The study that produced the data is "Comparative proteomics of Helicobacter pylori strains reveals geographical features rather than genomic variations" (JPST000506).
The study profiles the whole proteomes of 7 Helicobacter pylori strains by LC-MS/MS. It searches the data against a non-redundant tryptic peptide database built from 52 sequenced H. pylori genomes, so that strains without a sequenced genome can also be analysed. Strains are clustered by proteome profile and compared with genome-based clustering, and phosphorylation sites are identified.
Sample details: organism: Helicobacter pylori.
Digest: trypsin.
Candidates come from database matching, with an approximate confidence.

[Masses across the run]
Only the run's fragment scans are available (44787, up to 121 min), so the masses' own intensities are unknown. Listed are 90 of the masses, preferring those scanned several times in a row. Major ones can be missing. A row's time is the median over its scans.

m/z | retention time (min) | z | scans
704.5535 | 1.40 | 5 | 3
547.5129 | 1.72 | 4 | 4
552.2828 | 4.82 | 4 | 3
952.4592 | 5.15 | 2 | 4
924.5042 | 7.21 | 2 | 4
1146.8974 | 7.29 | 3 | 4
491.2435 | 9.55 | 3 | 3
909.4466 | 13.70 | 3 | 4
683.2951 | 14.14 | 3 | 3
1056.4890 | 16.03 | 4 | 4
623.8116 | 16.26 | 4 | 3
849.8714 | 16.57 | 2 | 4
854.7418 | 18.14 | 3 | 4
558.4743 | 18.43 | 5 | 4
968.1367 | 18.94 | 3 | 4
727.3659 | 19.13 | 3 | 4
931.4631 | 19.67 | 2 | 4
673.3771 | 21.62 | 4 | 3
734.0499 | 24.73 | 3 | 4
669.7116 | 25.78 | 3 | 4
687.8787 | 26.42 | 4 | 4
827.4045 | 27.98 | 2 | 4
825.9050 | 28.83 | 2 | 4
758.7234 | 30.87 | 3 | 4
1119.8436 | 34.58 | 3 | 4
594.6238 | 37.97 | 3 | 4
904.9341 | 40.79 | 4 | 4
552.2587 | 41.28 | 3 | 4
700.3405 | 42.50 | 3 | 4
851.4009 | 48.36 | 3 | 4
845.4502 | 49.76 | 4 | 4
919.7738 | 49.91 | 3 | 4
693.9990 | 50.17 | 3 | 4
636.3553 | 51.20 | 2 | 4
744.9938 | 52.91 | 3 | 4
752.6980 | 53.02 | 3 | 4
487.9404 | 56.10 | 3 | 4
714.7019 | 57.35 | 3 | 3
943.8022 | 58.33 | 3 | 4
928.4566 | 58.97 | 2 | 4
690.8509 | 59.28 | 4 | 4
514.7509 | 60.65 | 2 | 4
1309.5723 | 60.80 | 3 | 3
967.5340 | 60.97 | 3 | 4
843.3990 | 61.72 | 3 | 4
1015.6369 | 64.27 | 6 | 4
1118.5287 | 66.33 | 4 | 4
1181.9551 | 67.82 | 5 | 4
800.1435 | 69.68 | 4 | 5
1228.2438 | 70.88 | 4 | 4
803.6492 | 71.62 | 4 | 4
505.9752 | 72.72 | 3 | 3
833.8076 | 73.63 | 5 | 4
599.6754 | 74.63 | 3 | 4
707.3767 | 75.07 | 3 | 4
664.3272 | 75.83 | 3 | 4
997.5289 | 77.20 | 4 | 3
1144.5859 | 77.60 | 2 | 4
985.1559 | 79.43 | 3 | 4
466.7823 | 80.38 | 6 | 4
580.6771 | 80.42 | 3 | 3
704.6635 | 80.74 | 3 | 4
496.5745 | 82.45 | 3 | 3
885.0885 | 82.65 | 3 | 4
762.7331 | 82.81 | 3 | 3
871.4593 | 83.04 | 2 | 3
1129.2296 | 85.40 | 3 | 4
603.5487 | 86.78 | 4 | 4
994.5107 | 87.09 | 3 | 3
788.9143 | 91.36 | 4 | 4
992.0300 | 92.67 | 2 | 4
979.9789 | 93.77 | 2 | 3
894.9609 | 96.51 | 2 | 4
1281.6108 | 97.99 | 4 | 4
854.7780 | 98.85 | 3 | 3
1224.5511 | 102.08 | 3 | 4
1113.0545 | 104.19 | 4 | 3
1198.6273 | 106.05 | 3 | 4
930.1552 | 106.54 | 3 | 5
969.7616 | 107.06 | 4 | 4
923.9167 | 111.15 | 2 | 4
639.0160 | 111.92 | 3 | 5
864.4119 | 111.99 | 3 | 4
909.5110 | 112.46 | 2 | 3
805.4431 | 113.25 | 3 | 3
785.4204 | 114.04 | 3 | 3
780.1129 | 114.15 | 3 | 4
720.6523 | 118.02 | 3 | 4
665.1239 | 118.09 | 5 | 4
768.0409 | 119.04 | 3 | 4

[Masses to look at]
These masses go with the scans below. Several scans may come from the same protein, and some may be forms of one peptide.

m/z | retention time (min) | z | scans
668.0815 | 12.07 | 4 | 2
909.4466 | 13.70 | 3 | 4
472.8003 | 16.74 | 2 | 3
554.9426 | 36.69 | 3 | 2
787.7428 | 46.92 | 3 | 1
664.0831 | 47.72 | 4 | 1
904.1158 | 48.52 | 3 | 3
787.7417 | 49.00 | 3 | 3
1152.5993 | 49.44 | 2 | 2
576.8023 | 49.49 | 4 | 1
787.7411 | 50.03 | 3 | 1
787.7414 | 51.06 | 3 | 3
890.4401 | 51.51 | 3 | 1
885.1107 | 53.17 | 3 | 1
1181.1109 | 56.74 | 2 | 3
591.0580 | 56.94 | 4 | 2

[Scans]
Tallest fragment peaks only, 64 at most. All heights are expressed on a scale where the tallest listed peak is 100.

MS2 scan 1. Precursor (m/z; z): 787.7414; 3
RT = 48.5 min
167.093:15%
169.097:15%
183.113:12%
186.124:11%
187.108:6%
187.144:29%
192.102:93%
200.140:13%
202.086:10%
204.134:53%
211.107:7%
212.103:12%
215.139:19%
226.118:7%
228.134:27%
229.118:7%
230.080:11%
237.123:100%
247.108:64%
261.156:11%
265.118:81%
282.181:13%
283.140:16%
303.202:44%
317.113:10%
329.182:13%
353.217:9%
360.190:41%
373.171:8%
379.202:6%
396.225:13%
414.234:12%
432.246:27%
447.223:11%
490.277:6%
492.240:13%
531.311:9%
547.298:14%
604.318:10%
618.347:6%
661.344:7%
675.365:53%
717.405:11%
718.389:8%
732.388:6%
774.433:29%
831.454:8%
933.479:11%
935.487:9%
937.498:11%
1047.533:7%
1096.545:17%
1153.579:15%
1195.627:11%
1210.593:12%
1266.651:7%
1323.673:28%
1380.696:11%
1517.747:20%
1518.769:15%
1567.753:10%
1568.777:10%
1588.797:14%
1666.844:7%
Explained peaks: 204.134 [y2 +GK], 303.202 [y3 +V], 432.246 [y4 +E], 531.311 [y5 +V], 618.347 [y6 +S], 675.365 [y7 +G], 774.433 [y8 +V], 937.498 [y9 +Y], 1153.579 [y11 +SE], 1266.651 [y12 +I], 1323.673 [y13 +G], 1517.747 [y14 +H[+57.0215]], 1588.797 [y15 +A], 935.487 [y18++ +PAI], 265.118 [b2 +YT], 492.240 [b4 +IN], 186.124 [y2-H2O], 187.108 [y2-NH3], 414.234 [y4-H2O], 329.182 [y7-H2O++], 379.202 [y8-NH3++], 247.108 [b2-H2O], 360.190 [b3-H2O], 237.123 [a2], 169.097 [int(PA)], 187.144 [int(TI-CO)], 200.140 [int(IN-CO)], 211.107 [int(VE-H2O)], 212.103 [int(NP)], 215.139 [int(TI)], 228.134 [int(IN)], 229.118 [int(VE)], 282.181 [int(PAI)], 283.140 [int(NPA)], 353.217 [int(PAIA)], 373.171 [int(GSVE)], 396.225 [int(INPA)], 547.298 [int(PAIAH[+57.0215])], 604.318 [int(PAIAH[+57.0215]G)]
Best hit: YTINPAIAH[+57.0215]GISEYVGSVEVGK
Assignment confidence: uncertain
Next best: YTINPAIAHGISE[+57.0215]YVGSVEVGK (outside chance)
Protein: Urease subunit beta (ureB, P69996), if the peptide is right

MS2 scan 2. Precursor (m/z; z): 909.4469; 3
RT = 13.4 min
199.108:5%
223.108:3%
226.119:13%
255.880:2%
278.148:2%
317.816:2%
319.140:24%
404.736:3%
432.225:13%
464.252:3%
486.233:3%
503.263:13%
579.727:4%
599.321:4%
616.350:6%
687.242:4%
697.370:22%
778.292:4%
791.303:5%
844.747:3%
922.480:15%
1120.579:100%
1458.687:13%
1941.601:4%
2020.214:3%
Explained peaks: 697.370 [y5], 922.480 [y7 +PQ], 1120.579 [y9 +PT], 319.140 [b3 +[+57.0215]-GGF], 432.225 [b4 +I], 503.263 [b5 +A], 616.350 [b6 +L], 199.108 [int(PT)], 226.119 [int(PQ)]
Best hit: [+57.0215]-GGFIALSQM[+15.9949]GDANASIPTPQPVYYR
Assignment confidence: outside chance
Next best: none
Protein: Urease subunit beta (ureB, P69996), if the peptide is right

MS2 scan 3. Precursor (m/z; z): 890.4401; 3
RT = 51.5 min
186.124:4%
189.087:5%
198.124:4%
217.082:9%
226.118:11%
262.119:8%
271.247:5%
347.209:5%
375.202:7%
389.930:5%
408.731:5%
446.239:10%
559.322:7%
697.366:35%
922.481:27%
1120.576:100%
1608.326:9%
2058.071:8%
Explained peaks: 697.366 [y5], 922.481 [y7 +PQ], 1120.576 [y9 +PT], 262.119 [b3 +GGF], 375.202 [b4 +I], 446.239 [b5 +A], 559.322 [b6 +L], 347.209 [a4], 198.124 [int(PQ-CO)], 226.118 [int(PQ)]
Best hit: GGFIALSQM[+15.9949]GDANASIPTPQPVYYR
Assignment confidence: probable
Next best: none
Protein: Urease subunit beta (ureB, P69996)

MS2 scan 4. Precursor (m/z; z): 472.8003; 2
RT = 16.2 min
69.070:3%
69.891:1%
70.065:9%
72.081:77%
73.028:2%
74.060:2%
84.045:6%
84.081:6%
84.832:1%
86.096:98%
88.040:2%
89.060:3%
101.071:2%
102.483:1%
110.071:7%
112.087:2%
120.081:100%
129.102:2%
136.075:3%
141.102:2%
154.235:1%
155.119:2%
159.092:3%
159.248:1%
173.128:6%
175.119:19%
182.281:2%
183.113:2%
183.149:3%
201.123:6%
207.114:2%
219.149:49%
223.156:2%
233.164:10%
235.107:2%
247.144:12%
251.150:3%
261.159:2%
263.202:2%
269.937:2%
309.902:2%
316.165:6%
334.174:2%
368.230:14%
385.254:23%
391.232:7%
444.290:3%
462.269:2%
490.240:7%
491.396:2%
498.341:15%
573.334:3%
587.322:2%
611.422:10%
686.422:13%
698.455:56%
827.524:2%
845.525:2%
Explained peaks: 175.119 [y1 +R], 385.254 [y3 +PL], 498.341 [y4 +L], 611.422 [y5 +L], 698.455 [y6 +S], 845.525 [y7 +F], 247.144 [b2 +VF], 334.174 [b3 +S], 368.230 [y3-NH3], 827.524 [y7-H2O], 316.165 [b3-H2O], 219.149 [a2], 173.128 [int(SL-CO)], 183.113 [int(SL-H2O)], 201.123 [int(SL)], 207.114 [int(FS-CO)], 235.107 [int(FS)], 70.065 [immonium P], 72.081 [immonium V], 86.096 [immonium L/I], 112.087 [immonium R-NH3], 120.081 [immonium F]
Best hit: VFSLLPLR
Assignment confidence: secure
Next best: none
Protein: Oxidoreductase (B0X64_08075, A0A2A6YLP3)

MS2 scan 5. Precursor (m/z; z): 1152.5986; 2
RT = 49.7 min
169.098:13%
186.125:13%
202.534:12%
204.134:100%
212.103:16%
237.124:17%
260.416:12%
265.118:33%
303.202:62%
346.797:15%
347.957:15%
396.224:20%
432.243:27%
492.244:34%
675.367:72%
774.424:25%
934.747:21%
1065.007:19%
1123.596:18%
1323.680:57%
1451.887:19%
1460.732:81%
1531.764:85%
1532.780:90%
Explained peaks: 204.134 [y2 +GK], 303.202 [y3 +V], 432.243 [y4 +E], 675.367 [y7 +GSV], 774.424 [y8 +V], 1323.680 [y13], 1460.732 [y14 +H], 1531.764 [y15 +A], 265.118 [b2 +YT], 492.244 [b4 +IN], 186.125 [y2-H2O], 237.124 [a2], 169.098 [int(PA)], 212.103 [int(NP)], 396.224 [int(INPA)], 1532.780 [y15 M+1]
Best hit: YTINPAIAHGISEYVGSVEVGK
Assignment confidence: probable
Next best: none
Protein: Urease subunit beta (ureB, P69996)

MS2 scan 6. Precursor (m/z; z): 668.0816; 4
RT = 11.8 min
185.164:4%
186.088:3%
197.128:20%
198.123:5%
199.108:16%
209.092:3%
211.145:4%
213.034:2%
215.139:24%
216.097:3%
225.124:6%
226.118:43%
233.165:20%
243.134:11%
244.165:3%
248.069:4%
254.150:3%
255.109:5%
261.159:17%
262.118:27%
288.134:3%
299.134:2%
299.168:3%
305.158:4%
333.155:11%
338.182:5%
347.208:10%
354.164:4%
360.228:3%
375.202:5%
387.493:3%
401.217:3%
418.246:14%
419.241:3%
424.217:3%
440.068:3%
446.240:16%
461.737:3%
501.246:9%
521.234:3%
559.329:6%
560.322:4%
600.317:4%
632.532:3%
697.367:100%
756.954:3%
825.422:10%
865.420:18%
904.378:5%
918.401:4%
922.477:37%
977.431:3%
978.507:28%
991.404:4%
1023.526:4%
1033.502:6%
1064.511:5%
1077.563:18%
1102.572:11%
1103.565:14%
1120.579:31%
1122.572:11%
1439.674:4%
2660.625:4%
Same neutral mass as scan 3, in a different charge state, but 40 min earlier. Shared peaks include that scan's b3, b4, b5, b6, y5, y7 and y9.
Explained peaks: 338.182 [y2 +YR], 501.246 [y3 +Y], 600.317 [y4 +V], 697.367 [y5 +P], 825.422 [y6 +Q], 922.477 [y7 +P], 461.737 [y7++], 1023.526 [y8 +T], 1120.579 [y9 +P], 262.118 [b3 +GGF], 375.202 [b4 +I], 446.240 [b5 +A], 559.329 [b6 +L], 1102.572 [y9-H2O], 347.208 [a4], 418.246 [a5], 186.088 [int(AN)], 197.128 [int(PV)], 198.123 [int(PQ-CO)], 199.108 [int(PT)], 211.145 [int(IP)], 216.097 [int(SQ)], 226.118 [int(PQ)], 233.165 [int(FI-CO)], 261.159 [int(FI)], 424.217 [int(PTPQ)], 1103.565 [y9-H2O M+1]
Best hit: GGFIALSQM[+15.9949]GDANASIPTPQPVYYR
Assignment confidence: secure
Next best: none
Protein: Urease subunit beta (ureB, P69996)

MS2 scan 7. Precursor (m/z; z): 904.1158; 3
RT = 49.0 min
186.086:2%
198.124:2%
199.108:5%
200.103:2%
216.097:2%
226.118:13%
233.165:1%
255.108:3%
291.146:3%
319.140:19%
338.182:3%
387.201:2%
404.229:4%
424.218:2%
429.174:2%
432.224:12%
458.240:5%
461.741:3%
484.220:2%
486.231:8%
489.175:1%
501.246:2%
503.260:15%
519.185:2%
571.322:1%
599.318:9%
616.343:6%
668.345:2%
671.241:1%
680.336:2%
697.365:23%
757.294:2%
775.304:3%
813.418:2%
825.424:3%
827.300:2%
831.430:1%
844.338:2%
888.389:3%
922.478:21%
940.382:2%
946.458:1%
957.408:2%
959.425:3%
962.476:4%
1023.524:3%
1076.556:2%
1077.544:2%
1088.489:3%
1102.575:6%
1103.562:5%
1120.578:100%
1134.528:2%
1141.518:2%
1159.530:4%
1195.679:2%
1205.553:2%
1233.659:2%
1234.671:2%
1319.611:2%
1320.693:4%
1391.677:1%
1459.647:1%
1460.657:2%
Relative to scan 3, this peptide measures about 41.03 Da heavier. The peaks in common include that scan's y5, y7 and y9.
Explained peaks: 338.182 [y2 +YR], 501.246 [y3 +Y], 697.365 [y5 +PV], 825.424 [y6 +Q], 922.478 [y7 +P], 461.741 [y7++], 1023.524 [y8 +T], 1120.578 [y9 +P], 1233.659 [y10 +I], 1320.693 [y11 +S], 319.140 [b3 +[+57.0215]-GGF], 432.224 [b4 +I], 503.260 [b5 +A], 616.343 [b6 +L], 831.430 [b8 +SQ], 962.476 [b9 +M], 1134.528 [b11 +GD], 1205.553 [b12 +A], 1319.611 [b13 +N], 484.220 [y3-NH3], 680.336 [y5-NH3], 1102.575 [y9-H2O], 813.418 [b8-H2O], 1460.657 [b15-NH3], 291.146 [a3], 404.229 [a4], 186.086 [int(AN)], 198.124 [int(PQ-CO)], 199.108 [int(PT)], 216.097 [int(SQ)], 226.118 [int(PQ)], 424.218 [int(PTPQ)], 1234.671 [y10 M+1]
Best hit: [+57.0215]-GGFIALSQMGDANASIPTPQPVYYR
Assignment confidence: favoured
Next best: none
Protein: Urease subunit beta (ureB, P69996), if the peptide is right

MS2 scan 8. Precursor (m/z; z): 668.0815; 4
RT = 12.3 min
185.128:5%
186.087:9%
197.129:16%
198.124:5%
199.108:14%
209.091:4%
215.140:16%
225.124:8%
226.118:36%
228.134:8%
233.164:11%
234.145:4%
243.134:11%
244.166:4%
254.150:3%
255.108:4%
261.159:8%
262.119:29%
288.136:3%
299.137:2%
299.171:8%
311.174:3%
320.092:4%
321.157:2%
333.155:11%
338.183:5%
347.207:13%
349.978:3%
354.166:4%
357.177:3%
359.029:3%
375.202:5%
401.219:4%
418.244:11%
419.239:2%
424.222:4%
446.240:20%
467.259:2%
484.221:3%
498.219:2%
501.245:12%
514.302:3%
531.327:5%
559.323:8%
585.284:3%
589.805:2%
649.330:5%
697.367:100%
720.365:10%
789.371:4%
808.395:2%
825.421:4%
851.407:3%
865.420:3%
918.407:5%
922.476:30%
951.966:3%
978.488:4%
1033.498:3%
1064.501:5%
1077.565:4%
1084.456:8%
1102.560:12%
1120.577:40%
Same precursor as scan 6. Recurring here: scan 6's b5, b6, y2, y3, y5, y6, y7 and y9.
Explained peaks: 338.183 [y2 +YR], 501.245 [y3 +Y], 697.367 [y5 +PV], 825.421 [y6 +Q], 922.476 [y7 +P], 1120.577 [y9 +PT], 262.119 [b3 +GGF], 375.202 [b4 +I], 446.240 [b5 +A], 559.323 [b6 +L], 321.157 [y2-NH3], 484.221 [y3-NH3], 808.395 [y6-NH3], 1102.560 [y9-H2O], 347.207 [a4], 418.244 [a5], 531.327 [a6], 185.128 [int(IA)], 186.087 [int(AN)], 197.129 [int(PV)], 198.124 [int(PQ-CO)], 199.108 [int(PT)], 226.118 [int(PQ)], 233.164 [int(FI-CO)], 261.159 [int(FI)], 320.092 [int(M[+15.9949]GD)], 424.222 [int(PTPQ)]
Best hit: GGFIALSQM[+15.9949]GDANASIPTPQPVYYR
Assignment confidence: probable
Next best: none
Protein: Urease subunit beta (ureB, P69996)

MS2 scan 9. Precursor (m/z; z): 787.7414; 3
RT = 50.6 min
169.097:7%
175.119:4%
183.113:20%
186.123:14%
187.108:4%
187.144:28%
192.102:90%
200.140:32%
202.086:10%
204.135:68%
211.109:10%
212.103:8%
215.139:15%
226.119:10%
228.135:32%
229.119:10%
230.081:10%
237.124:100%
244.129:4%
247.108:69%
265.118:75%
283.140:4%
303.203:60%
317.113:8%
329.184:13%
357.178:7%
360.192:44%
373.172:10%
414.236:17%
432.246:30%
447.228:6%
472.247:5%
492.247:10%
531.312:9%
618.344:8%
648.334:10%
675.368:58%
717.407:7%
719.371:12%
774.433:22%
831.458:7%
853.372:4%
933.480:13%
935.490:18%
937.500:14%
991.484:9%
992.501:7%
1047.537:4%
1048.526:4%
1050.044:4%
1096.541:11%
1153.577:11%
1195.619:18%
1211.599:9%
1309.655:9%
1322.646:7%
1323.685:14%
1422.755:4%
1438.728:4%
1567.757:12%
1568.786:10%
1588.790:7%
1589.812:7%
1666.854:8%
Against scan 5, this peptide measures about 57.02 Da heavier. Recurring here: scan 5's b2, b4, y2, y3, y4, y7, y8 and y13. Shifted by that mass: that scan's y15 to 1588.790.
Explained peaks: 204.135 [y2 +GK], 303.203 [y3 +V], 432.246 [y4 +E], 531.312 [y5 +V], 618.344 [y6 +S], 675.368 [y7 +G], 774.433 [y8 +V], 937.500 [y9 +Y], 1153.577 [y11 +SE], 1323.685 [y13 +GI], 1588.790 [y15 +AH[+57.0215]], 935.490 [y18++ +PAI], 992.501 [y19++ +N], 265.118 [b2 +YT], 492.247 [b4 +IN], 648.334 [b12++], 186.123 [y2-H2O], 187.108 [y2-NH3], 414.236 [y4-H2O], 329.184 [y7-H2O++], 1048.526 [y10-H2O], 247.108 [b2-H2O], 360.192 [b3-H2O], 237.124 [a2], 169.097 [int(PA)], 187.144 [int(TI-CO)], 200.140 [int(IN-CO)], 211.109 [int(VE-H2O)], 212.103 [int(NP)], 215.139 [int(TI)], 226.119 [int(VGS-H2O)], 228.135 [int(IN)], 229.119 [int(VE)], 244.129 [int(VGS)], 283.140 [int(NPA)], 373.172 [int(GSVE)]
Best hit: YTINPAIAH[+57.0215]GISEYVGSVEVGK
Assignment confidence: favoured
Next best: none
Protein: Urease subunit beta (ureB, P69996), if the peptide is right

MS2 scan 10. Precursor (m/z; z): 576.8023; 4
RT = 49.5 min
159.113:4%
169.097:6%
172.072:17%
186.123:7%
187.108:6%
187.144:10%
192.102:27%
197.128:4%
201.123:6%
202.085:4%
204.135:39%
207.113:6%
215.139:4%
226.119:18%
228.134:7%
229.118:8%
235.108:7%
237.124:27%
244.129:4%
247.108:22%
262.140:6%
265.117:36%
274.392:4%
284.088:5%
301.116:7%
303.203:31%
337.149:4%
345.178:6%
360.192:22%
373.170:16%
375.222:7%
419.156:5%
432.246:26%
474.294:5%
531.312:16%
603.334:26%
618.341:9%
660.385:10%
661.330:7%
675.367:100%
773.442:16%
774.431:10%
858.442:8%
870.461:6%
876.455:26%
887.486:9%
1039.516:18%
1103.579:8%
Same neutral mass as scan 5, in a different charge state and at about the same time. The peaks in common include that scan's b2, y2, y3, y4, y7 and y8.
Explained peaks: 204.135 [y2 +GK], 303.203 [y3 +V], 432.246 [y4 +E], 531.312 [y5 +V], 618.341 [y6 +S], 675.367 [y7 +G], 774.431 [y8 +V], 858.442 [y17++], 265.117 [b2 +YT], 186.123 [y2-H2O], 187.108 [y2-NH3], 247.108 [b2-H2O], 360.192 [b3-H2O], 237.124 [a2], 169.097 [int(PA)], 187.144 [int(TI-CO)], 197.128 [int(TI-H2O)], 201.123 [int(IS)], 215.139 [int(TI)], 226.119 [int(VGS-H2O)], 228.134 [int(IN)], 229.118 [int(VE)], 244.129 [int(VGS)], 373.170 [int(GSVE)]
Best hit: YTINPAIAHGISEYVGSVEVGK
Assignment confidence: probable
Next best: none
Protein: Urease subunit beta (ureB, P69996)

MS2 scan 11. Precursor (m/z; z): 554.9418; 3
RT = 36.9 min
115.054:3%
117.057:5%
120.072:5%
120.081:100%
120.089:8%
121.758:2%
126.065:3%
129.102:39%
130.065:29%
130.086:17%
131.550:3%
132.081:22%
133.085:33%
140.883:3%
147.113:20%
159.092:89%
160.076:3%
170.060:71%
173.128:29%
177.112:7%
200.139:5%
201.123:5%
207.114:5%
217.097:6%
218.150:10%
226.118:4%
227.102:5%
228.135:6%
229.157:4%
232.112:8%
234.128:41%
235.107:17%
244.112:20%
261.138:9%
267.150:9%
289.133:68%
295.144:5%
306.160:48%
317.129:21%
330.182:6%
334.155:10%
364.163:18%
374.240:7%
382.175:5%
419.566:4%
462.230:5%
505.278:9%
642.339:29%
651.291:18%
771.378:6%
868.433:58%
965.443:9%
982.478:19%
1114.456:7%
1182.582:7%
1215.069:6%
Explained peaks: 147.113 [y1 +K], 218.150 [y2 +A], 374.240 [y4 +GV], 505.278 [y5 +M], 642.339 [y6 +H], 771.378 [y7 +E], 868.433 [y8 +P], 982.478 [y9 +N], 1182.582 [y11 +SI], 334.155 [b2 +WF], 129.102 [y1-H2O], 130.086 [y1-NH3], 200.139 [y2-H2O], 201.123 [y2-NH3], 965.443 [y9-NH3], 306.160 [a2], 207.114 [int(FS-CO)], 217.097 [int(FS-H2O)], 227.102 [int(PE)], 228.135 [int(IN)], 235.107 [int(FS)], 267.150 [int(FF-CO)], 295.144 [int(FF)], 364.163 [int(PEH)], 382.175 [int(FFS)], 651.291 [int(PEHMGV)], 120.081 [immonium F], 159.092 [immonium W]
Best hit: WFFSINPEHMGVAK
Assignment confidence: secure
Next best: none
Protein: Oxidoreductase (B0X64_08075, A0A2A6YLP3)

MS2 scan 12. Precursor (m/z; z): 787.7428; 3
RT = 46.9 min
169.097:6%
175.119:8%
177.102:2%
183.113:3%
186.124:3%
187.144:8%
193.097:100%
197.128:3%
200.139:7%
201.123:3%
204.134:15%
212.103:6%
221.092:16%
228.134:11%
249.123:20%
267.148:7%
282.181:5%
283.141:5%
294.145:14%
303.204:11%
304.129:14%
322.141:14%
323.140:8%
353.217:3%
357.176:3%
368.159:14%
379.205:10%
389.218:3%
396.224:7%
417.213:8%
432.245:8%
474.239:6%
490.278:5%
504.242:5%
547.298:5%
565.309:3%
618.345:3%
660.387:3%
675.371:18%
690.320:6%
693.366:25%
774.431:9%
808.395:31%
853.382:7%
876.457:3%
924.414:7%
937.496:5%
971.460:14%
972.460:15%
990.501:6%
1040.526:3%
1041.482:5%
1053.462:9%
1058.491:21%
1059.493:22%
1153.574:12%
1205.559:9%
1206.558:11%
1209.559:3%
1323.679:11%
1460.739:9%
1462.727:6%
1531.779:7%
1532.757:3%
Against scan 5, this peptide measures about 57.02 Da heavier. Shared peaks include scan 5's y2, y3, y4, y7, y8, y13, y14 and y15. Moved by the same mass: scan 5's b2 to 322.141.
Explained peaks: 204.134 [y2 +GK], 303.204 [y3 +V], 432.245 [y4 +E], 618.345 [y6 +SV], 675.371 [y7 +G], 774.431 [y8 +V], 937.496 [y9 +Y], 1153.574 [y11 +SE], 1323.679 [y13 +GI], 1460.739 [y14 +H], 1531.779 [y15 +A], 221.092 [b1 +[+57.0215]-Y], 322.141 [b2 +T], 186.124 [y2-H2O], 379.205 [y8-NH3++], 304.129 [b2-H2O], 417.213 [b3-H2O], 193.097 [a1], 294.145 [a2], 169.097 [int(PA)], 183.113 [int(IS-H2O)], 200.139 [int(IN-CO)], 201.123 [int(IS)], 212.103 [int(NP)], 228.134 [int(IN)], 282.181 [int(PAI)], 283.141 [int(NPA)], 353.217 [int(PAIA)], 396.224 [int(INPA)], 490.278 [int(PAIAH)], 547.298 [int(PAIAHG)]
Best hit: [+57.0215]-YTINPAIAHGISEYVGSVEVGK
Assignment confidence: probable
Next best: none
Protein: Urease subunit beta (ureB, P69996)

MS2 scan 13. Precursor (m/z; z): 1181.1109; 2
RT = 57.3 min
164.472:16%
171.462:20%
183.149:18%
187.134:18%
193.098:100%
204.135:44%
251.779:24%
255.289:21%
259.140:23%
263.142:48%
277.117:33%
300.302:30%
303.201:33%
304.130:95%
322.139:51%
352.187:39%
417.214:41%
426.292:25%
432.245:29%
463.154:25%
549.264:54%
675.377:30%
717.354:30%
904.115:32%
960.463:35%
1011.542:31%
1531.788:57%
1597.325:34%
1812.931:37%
Explained peaks: 204.135 [y2 +GK], 303.201 [y3 +V], 432.245 [y4 +E], 675.377 [y7 +GSV], 1531.788 [y15], 1812.931 [y18 +PAI], 322.139 [b2 +[+57.0215]-YT], 549.264 [b4 +IN], 717.354 [b6 +PA], 1011.542 [y20-H2O++], 304.130 [b2-H2O], 417.214 [b3-H2O], 193.098 [a1]
Best hit: [+57.0215]-YTINPAIAHGISEYVGSVEVGK
Assignment confidence: uncertain
Next best: none
Protein: Urease subunit beta (ureB, P69996), if the peptide is right

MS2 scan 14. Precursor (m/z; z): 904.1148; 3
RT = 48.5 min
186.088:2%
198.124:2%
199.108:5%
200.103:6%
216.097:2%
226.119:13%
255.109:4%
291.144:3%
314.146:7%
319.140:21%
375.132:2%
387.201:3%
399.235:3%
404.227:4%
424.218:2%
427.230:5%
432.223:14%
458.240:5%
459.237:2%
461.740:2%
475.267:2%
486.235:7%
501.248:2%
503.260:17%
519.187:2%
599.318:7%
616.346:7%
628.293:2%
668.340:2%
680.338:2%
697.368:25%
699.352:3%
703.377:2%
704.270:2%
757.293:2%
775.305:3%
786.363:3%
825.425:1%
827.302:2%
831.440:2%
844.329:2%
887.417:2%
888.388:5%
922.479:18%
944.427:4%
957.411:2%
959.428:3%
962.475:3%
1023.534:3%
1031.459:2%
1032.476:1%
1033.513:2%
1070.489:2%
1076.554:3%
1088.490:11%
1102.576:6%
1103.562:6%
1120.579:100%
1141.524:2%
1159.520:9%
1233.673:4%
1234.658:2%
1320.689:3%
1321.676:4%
Compared with scan 3, the neutral mass is about 41.02 Da heavier. The peaks in common include scan 3's y5, y7 and y9.
Explained peaks: 501.248 [y3 +YYR], 697.368 [y5 +PV], 825.425 [y6 +Q], 922.479 [y7 +P], 461.740 [y7++], 1023.534 [y8 +T], 1120.579 [y9 +P], 1233.673 [y10 +I], 1320.689 [y11 +S], 319.140 [b3 +[+57.0215]-GGF], 432.223 [b4 +I], 503.260 [b5 +A], 616.346 [b6 +L], 703.377 [b7 +S], 831.440 [b8 +Q], 962.475 [b9 +M], 680.338 [y5-NH3], 1102.576 [y9-H2O], 1103.562 [y9-NH3], 291.144 [a3], 404.227 [a4], 475.267 [a5], 186.088 [int(AN)], 198.124 [int(PQ-CO)], 199.108 [int(PT)], 216.097 [int(SQ)], 226.119 [int(PQ)], 375.132 [int(MGDA)], 424.218 [int(PTPQ)]
Best hit: [+57.0215]-GGFIALSQMGDANASIPTPQPVYYR
Assignment confidence: favoured
Next best: none
Protein: Urease subunit beta (ureB, P69996), if the peptide is right

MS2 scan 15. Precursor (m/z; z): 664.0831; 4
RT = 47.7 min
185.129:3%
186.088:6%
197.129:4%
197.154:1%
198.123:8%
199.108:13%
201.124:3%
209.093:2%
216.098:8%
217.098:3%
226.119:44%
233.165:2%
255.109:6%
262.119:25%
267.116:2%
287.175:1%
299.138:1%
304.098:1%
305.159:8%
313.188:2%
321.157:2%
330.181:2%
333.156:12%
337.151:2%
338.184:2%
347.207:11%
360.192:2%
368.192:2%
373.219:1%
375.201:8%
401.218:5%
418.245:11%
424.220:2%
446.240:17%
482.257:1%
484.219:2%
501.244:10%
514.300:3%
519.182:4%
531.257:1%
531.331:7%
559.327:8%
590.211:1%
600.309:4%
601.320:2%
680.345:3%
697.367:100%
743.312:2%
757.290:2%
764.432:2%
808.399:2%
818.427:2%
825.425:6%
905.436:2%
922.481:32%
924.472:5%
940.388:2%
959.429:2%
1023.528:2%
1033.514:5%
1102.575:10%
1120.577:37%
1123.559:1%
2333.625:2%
Against scan 8, this peptide measures about 15.99 Da lighter. Shared peaks include scan 8's b5, b6, y2, y3, y5, y6, y7 and y9.
Explained peaks: 338.184 [y2 +YR], 501.244 [y3 +Y], 600.309 [y4 +V], 697.367 [y5 +P], 825.425 [y6 +Q], 922.481 [y7 +P], 1023.528 [y8 +T], 1120.577 [y9 +P], 262.119 [b3 +GGF], 375.201 [b4 +I], 446.240 [b5 +A], 559.327 [b6 +L], 321.157 [y2-NH3], 484.219 [y3-NH3], 680.345 [y5-NH3], 808.399 [y6-NH3], 1102.575 [y9-H2O], 347.207 [a4], 418.245 [a5], 531.331 [a6], 185.129 [int(IA)], 186.088 [int(AN)], 197.129 [int(PV)], 198.123 [int(PQ-CO)], 199.108 [int(PT)], 201.124 [int(LS)], 216.098 [int(SQ)], 226.119 [int(PQ)], 304.098 [int(MGD)], 360.192 [int(PVY)], 424.220 [int(PTPQ)], 217.098 [int(SQ) M+1]
Best hit: GGFIALSQMGDANASIPTPQPVYYR
Assignment confidence: secure
Next best: none
Protein: Urease subunit beta (ureB, P69996)

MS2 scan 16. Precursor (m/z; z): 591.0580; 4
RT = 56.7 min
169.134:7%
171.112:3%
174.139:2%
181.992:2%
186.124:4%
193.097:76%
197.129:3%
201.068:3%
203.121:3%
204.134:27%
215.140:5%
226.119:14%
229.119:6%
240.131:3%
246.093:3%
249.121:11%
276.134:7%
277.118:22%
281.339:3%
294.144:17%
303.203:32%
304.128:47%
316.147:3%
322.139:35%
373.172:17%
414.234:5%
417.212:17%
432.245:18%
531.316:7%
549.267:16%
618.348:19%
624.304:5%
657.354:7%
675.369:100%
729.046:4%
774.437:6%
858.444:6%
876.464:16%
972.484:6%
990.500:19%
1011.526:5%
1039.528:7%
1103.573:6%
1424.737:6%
The same neutral mass as scan 12, in a different charge state, but 10 min later. Recurring here: that scan's b2, y2, y3, y4, y6, y7 and y8.
Explained peaks: 204.134 [y2 +GK], 303.203 [y3 +V], 432.245 [y4 +E], 531.316 [y5 +V], 618.348 [y6 +S], 675.369 [y7 +G], 774.437 [y8 +V], 322.139 [b2 +[+57.0215]-YT], 549.267 [b4 +IN], 186.124 [y2-H2O], 414.234 [y4-H2O], 657.354 [y7-H2O], 304.128 [b2-H2O], 417.212 [b3-H2O], 193.097 [a1], 294.144 [a2], 171.112 [int(GI)], 197.129 [int(TI-H2O)], 215.140 [int(TI)], 229.119 [int(VE)], 373.172 [int(GSVE)]
Best hit: [+57.0215]-YTINPAIAHGISEYVGSVEVGK
Assignment confidence: favoured
Next best: none
Protein: Urease subunit beta (ureB, P69996), if the peptide is right

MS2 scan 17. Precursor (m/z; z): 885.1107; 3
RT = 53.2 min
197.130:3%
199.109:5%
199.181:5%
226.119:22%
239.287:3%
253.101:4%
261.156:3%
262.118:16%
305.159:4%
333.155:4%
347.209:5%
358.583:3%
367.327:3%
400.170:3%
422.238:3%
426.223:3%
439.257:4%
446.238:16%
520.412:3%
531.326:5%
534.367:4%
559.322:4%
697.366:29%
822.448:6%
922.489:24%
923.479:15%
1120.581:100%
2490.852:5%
Same neutral mass as scan 15, in a different charge state, but 5 min later. Recurring here: scan 15's b3, b5, b6, y5, y7 and y9.
Explained peaks: 697.366 [y5], 922.489 [y7 +PQ], 1120.581 [y9 +PT], 262.118 [b3 +GGF], 446.238 [b5 +IA], 559.322 [b6 +L], 531.326 [a6], 197.130 [int(PV)], 199.109 [int(PT)], 226.119 [int(PQ)], 422.238 [int(PQPV)]
Best hit: GGFIALSQMGDANASIPTPQPVYYR
Assignment confidence: probable
Next best: none
Protein: Urease subunit beta (ureB, P69996)

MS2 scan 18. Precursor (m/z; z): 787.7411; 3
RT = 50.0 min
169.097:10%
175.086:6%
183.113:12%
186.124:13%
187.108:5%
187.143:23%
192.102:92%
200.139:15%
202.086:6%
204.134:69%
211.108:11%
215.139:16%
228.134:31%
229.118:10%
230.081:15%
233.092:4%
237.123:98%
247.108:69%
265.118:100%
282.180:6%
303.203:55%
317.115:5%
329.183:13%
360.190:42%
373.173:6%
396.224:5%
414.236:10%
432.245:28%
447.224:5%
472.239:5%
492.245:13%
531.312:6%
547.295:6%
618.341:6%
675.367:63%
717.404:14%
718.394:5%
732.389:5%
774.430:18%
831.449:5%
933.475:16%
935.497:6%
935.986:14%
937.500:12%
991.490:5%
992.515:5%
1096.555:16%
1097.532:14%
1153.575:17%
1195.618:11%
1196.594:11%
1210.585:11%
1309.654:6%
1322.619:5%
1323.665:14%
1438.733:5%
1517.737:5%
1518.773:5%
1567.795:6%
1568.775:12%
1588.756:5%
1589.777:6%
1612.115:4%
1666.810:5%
Same precursor as scan 12, but 3 min later. A modification may sit on another residue here, which would move the fragments between the two sites. Recurring here: scan 12's y2, y3, y4, y6, y7, y8, y9 and y11.
Explained peaks: 204.134 [y2 +GK], 303.203 [y3 +V], 432.245 [y4 +E], 531.312 [y5 +V], 618.341 [y6 +S], 675.367 [y7 +G], 774.430 [y8 +V], 937.500 [y9 +Y], 1153.575 [y11 +SE], 935.497 [y18++], 992.515 [y19++ +N], 265.118 [b2 +YT], 492.245 [b4 +IN], 186.124 [y2-H2O], 187.108 [y2-NH3], 414.236 [y4-H2O], 329.183 [y7-H2O++], 247.108 [b2-H2O], 360.190 [b3-H2O], 237.123 [a2], 169.097 [int(PA)], 187.143 [int(TI-CO)], 200.139 [int(IN-CO)], 211.108 [int(VE-H2O)], 215.139 [int(TI)], 228.134 [int(IN)], 229.118 [int(VE)], 282.180 [int(PAI)], 373.173 [int(GSVE)], 396.224 [int(INPA)], 547.295 [int(PAIAH[+57.0215])]
Best hit: YTINPAIAH[+57.0215]GISEYVGSVEVGK
Assignment confidence: favoured
Next best: none
Protein: Urease subunit beta (ureB, P69996), if the peptide is right

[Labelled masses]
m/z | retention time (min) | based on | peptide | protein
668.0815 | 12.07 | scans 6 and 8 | GGFIALSQM[+15.9949]GDANASIPTPQPVYYR | ureB
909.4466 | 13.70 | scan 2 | [+57.0215]-GGFIALSQM[+15.9949]GDANASIPTPQPVYYR (only a guess) | ureB, if the peptide is right
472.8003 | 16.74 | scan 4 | VFSLLPLR | Oxidoreductase (A0A2A6YLP3)
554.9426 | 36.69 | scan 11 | WFFSINPEHMGVAK | Oxidoreductase (A0A2A6YLP3)
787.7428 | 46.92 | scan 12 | [+57.0215]-YTINPAIAHGISEYVGSVEVGK | ureB
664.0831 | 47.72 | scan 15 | GGFIALSQMGDANASIPTPQPVYYR | ureB
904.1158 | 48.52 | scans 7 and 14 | [+57.0215]-GGFIALSQMGDANASIPTPQPVYYR (uncertain) | ureB, if the peptide is right
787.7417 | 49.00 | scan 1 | YTINPAIAH[+57.0215]GISEYVGSVEVGK (uncertain) | ureB, if the peptide is right
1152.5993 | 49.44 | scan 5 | YTINPAIAHGISEYVGSVEVGK | ureB
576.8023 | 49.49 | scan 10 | YTINPAIAHGISEYVGSVEVGK | ureB
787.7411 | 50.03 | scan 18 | YTINPAIAH[+57.0215]GISEYVGSVEVGK (uncertain) | ureB, if the peptide is right
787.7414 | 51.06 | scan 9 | YTINPAIAH[+57.0215]GISEYVGSVEVGK (uncertain) | ureB, if the peptide is right
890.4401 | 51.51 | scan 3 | GGFIALSQM[+15.9949]GDANASIPTPQPVYYR | ureB
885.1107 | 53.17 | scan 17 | GGFIALSQMGDANASIPTPQPVYYR | ureB
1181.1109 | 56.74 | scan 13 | [+57.0215]-YTINPAIAHGISEYVGSVEVGK (only a guess) | ureB, if the peptide is right
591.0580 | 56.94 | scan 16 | [+57.0215]-YTINPAIAHGISEYVGSVEVGK (uncertain) | ureB, if the peptide is right

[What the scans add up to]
- Scans 3, 5, 6, 8, 10, 12, 15 and 17: 2 peptides of Urease subunit beta (ureB, P69996). These scans cover residues 409-430 and 452-476 of its 569 residues. Scans 1, 2, 7, 9, 13, 14, 16 and 18 may belong here too.
- Scans 4 and 11: 2 peptides of Oxidoreductase (B0X64_08075, A0A2A6YLP3). These scans cover residues 123-130 and 227-240 of its 315 residues.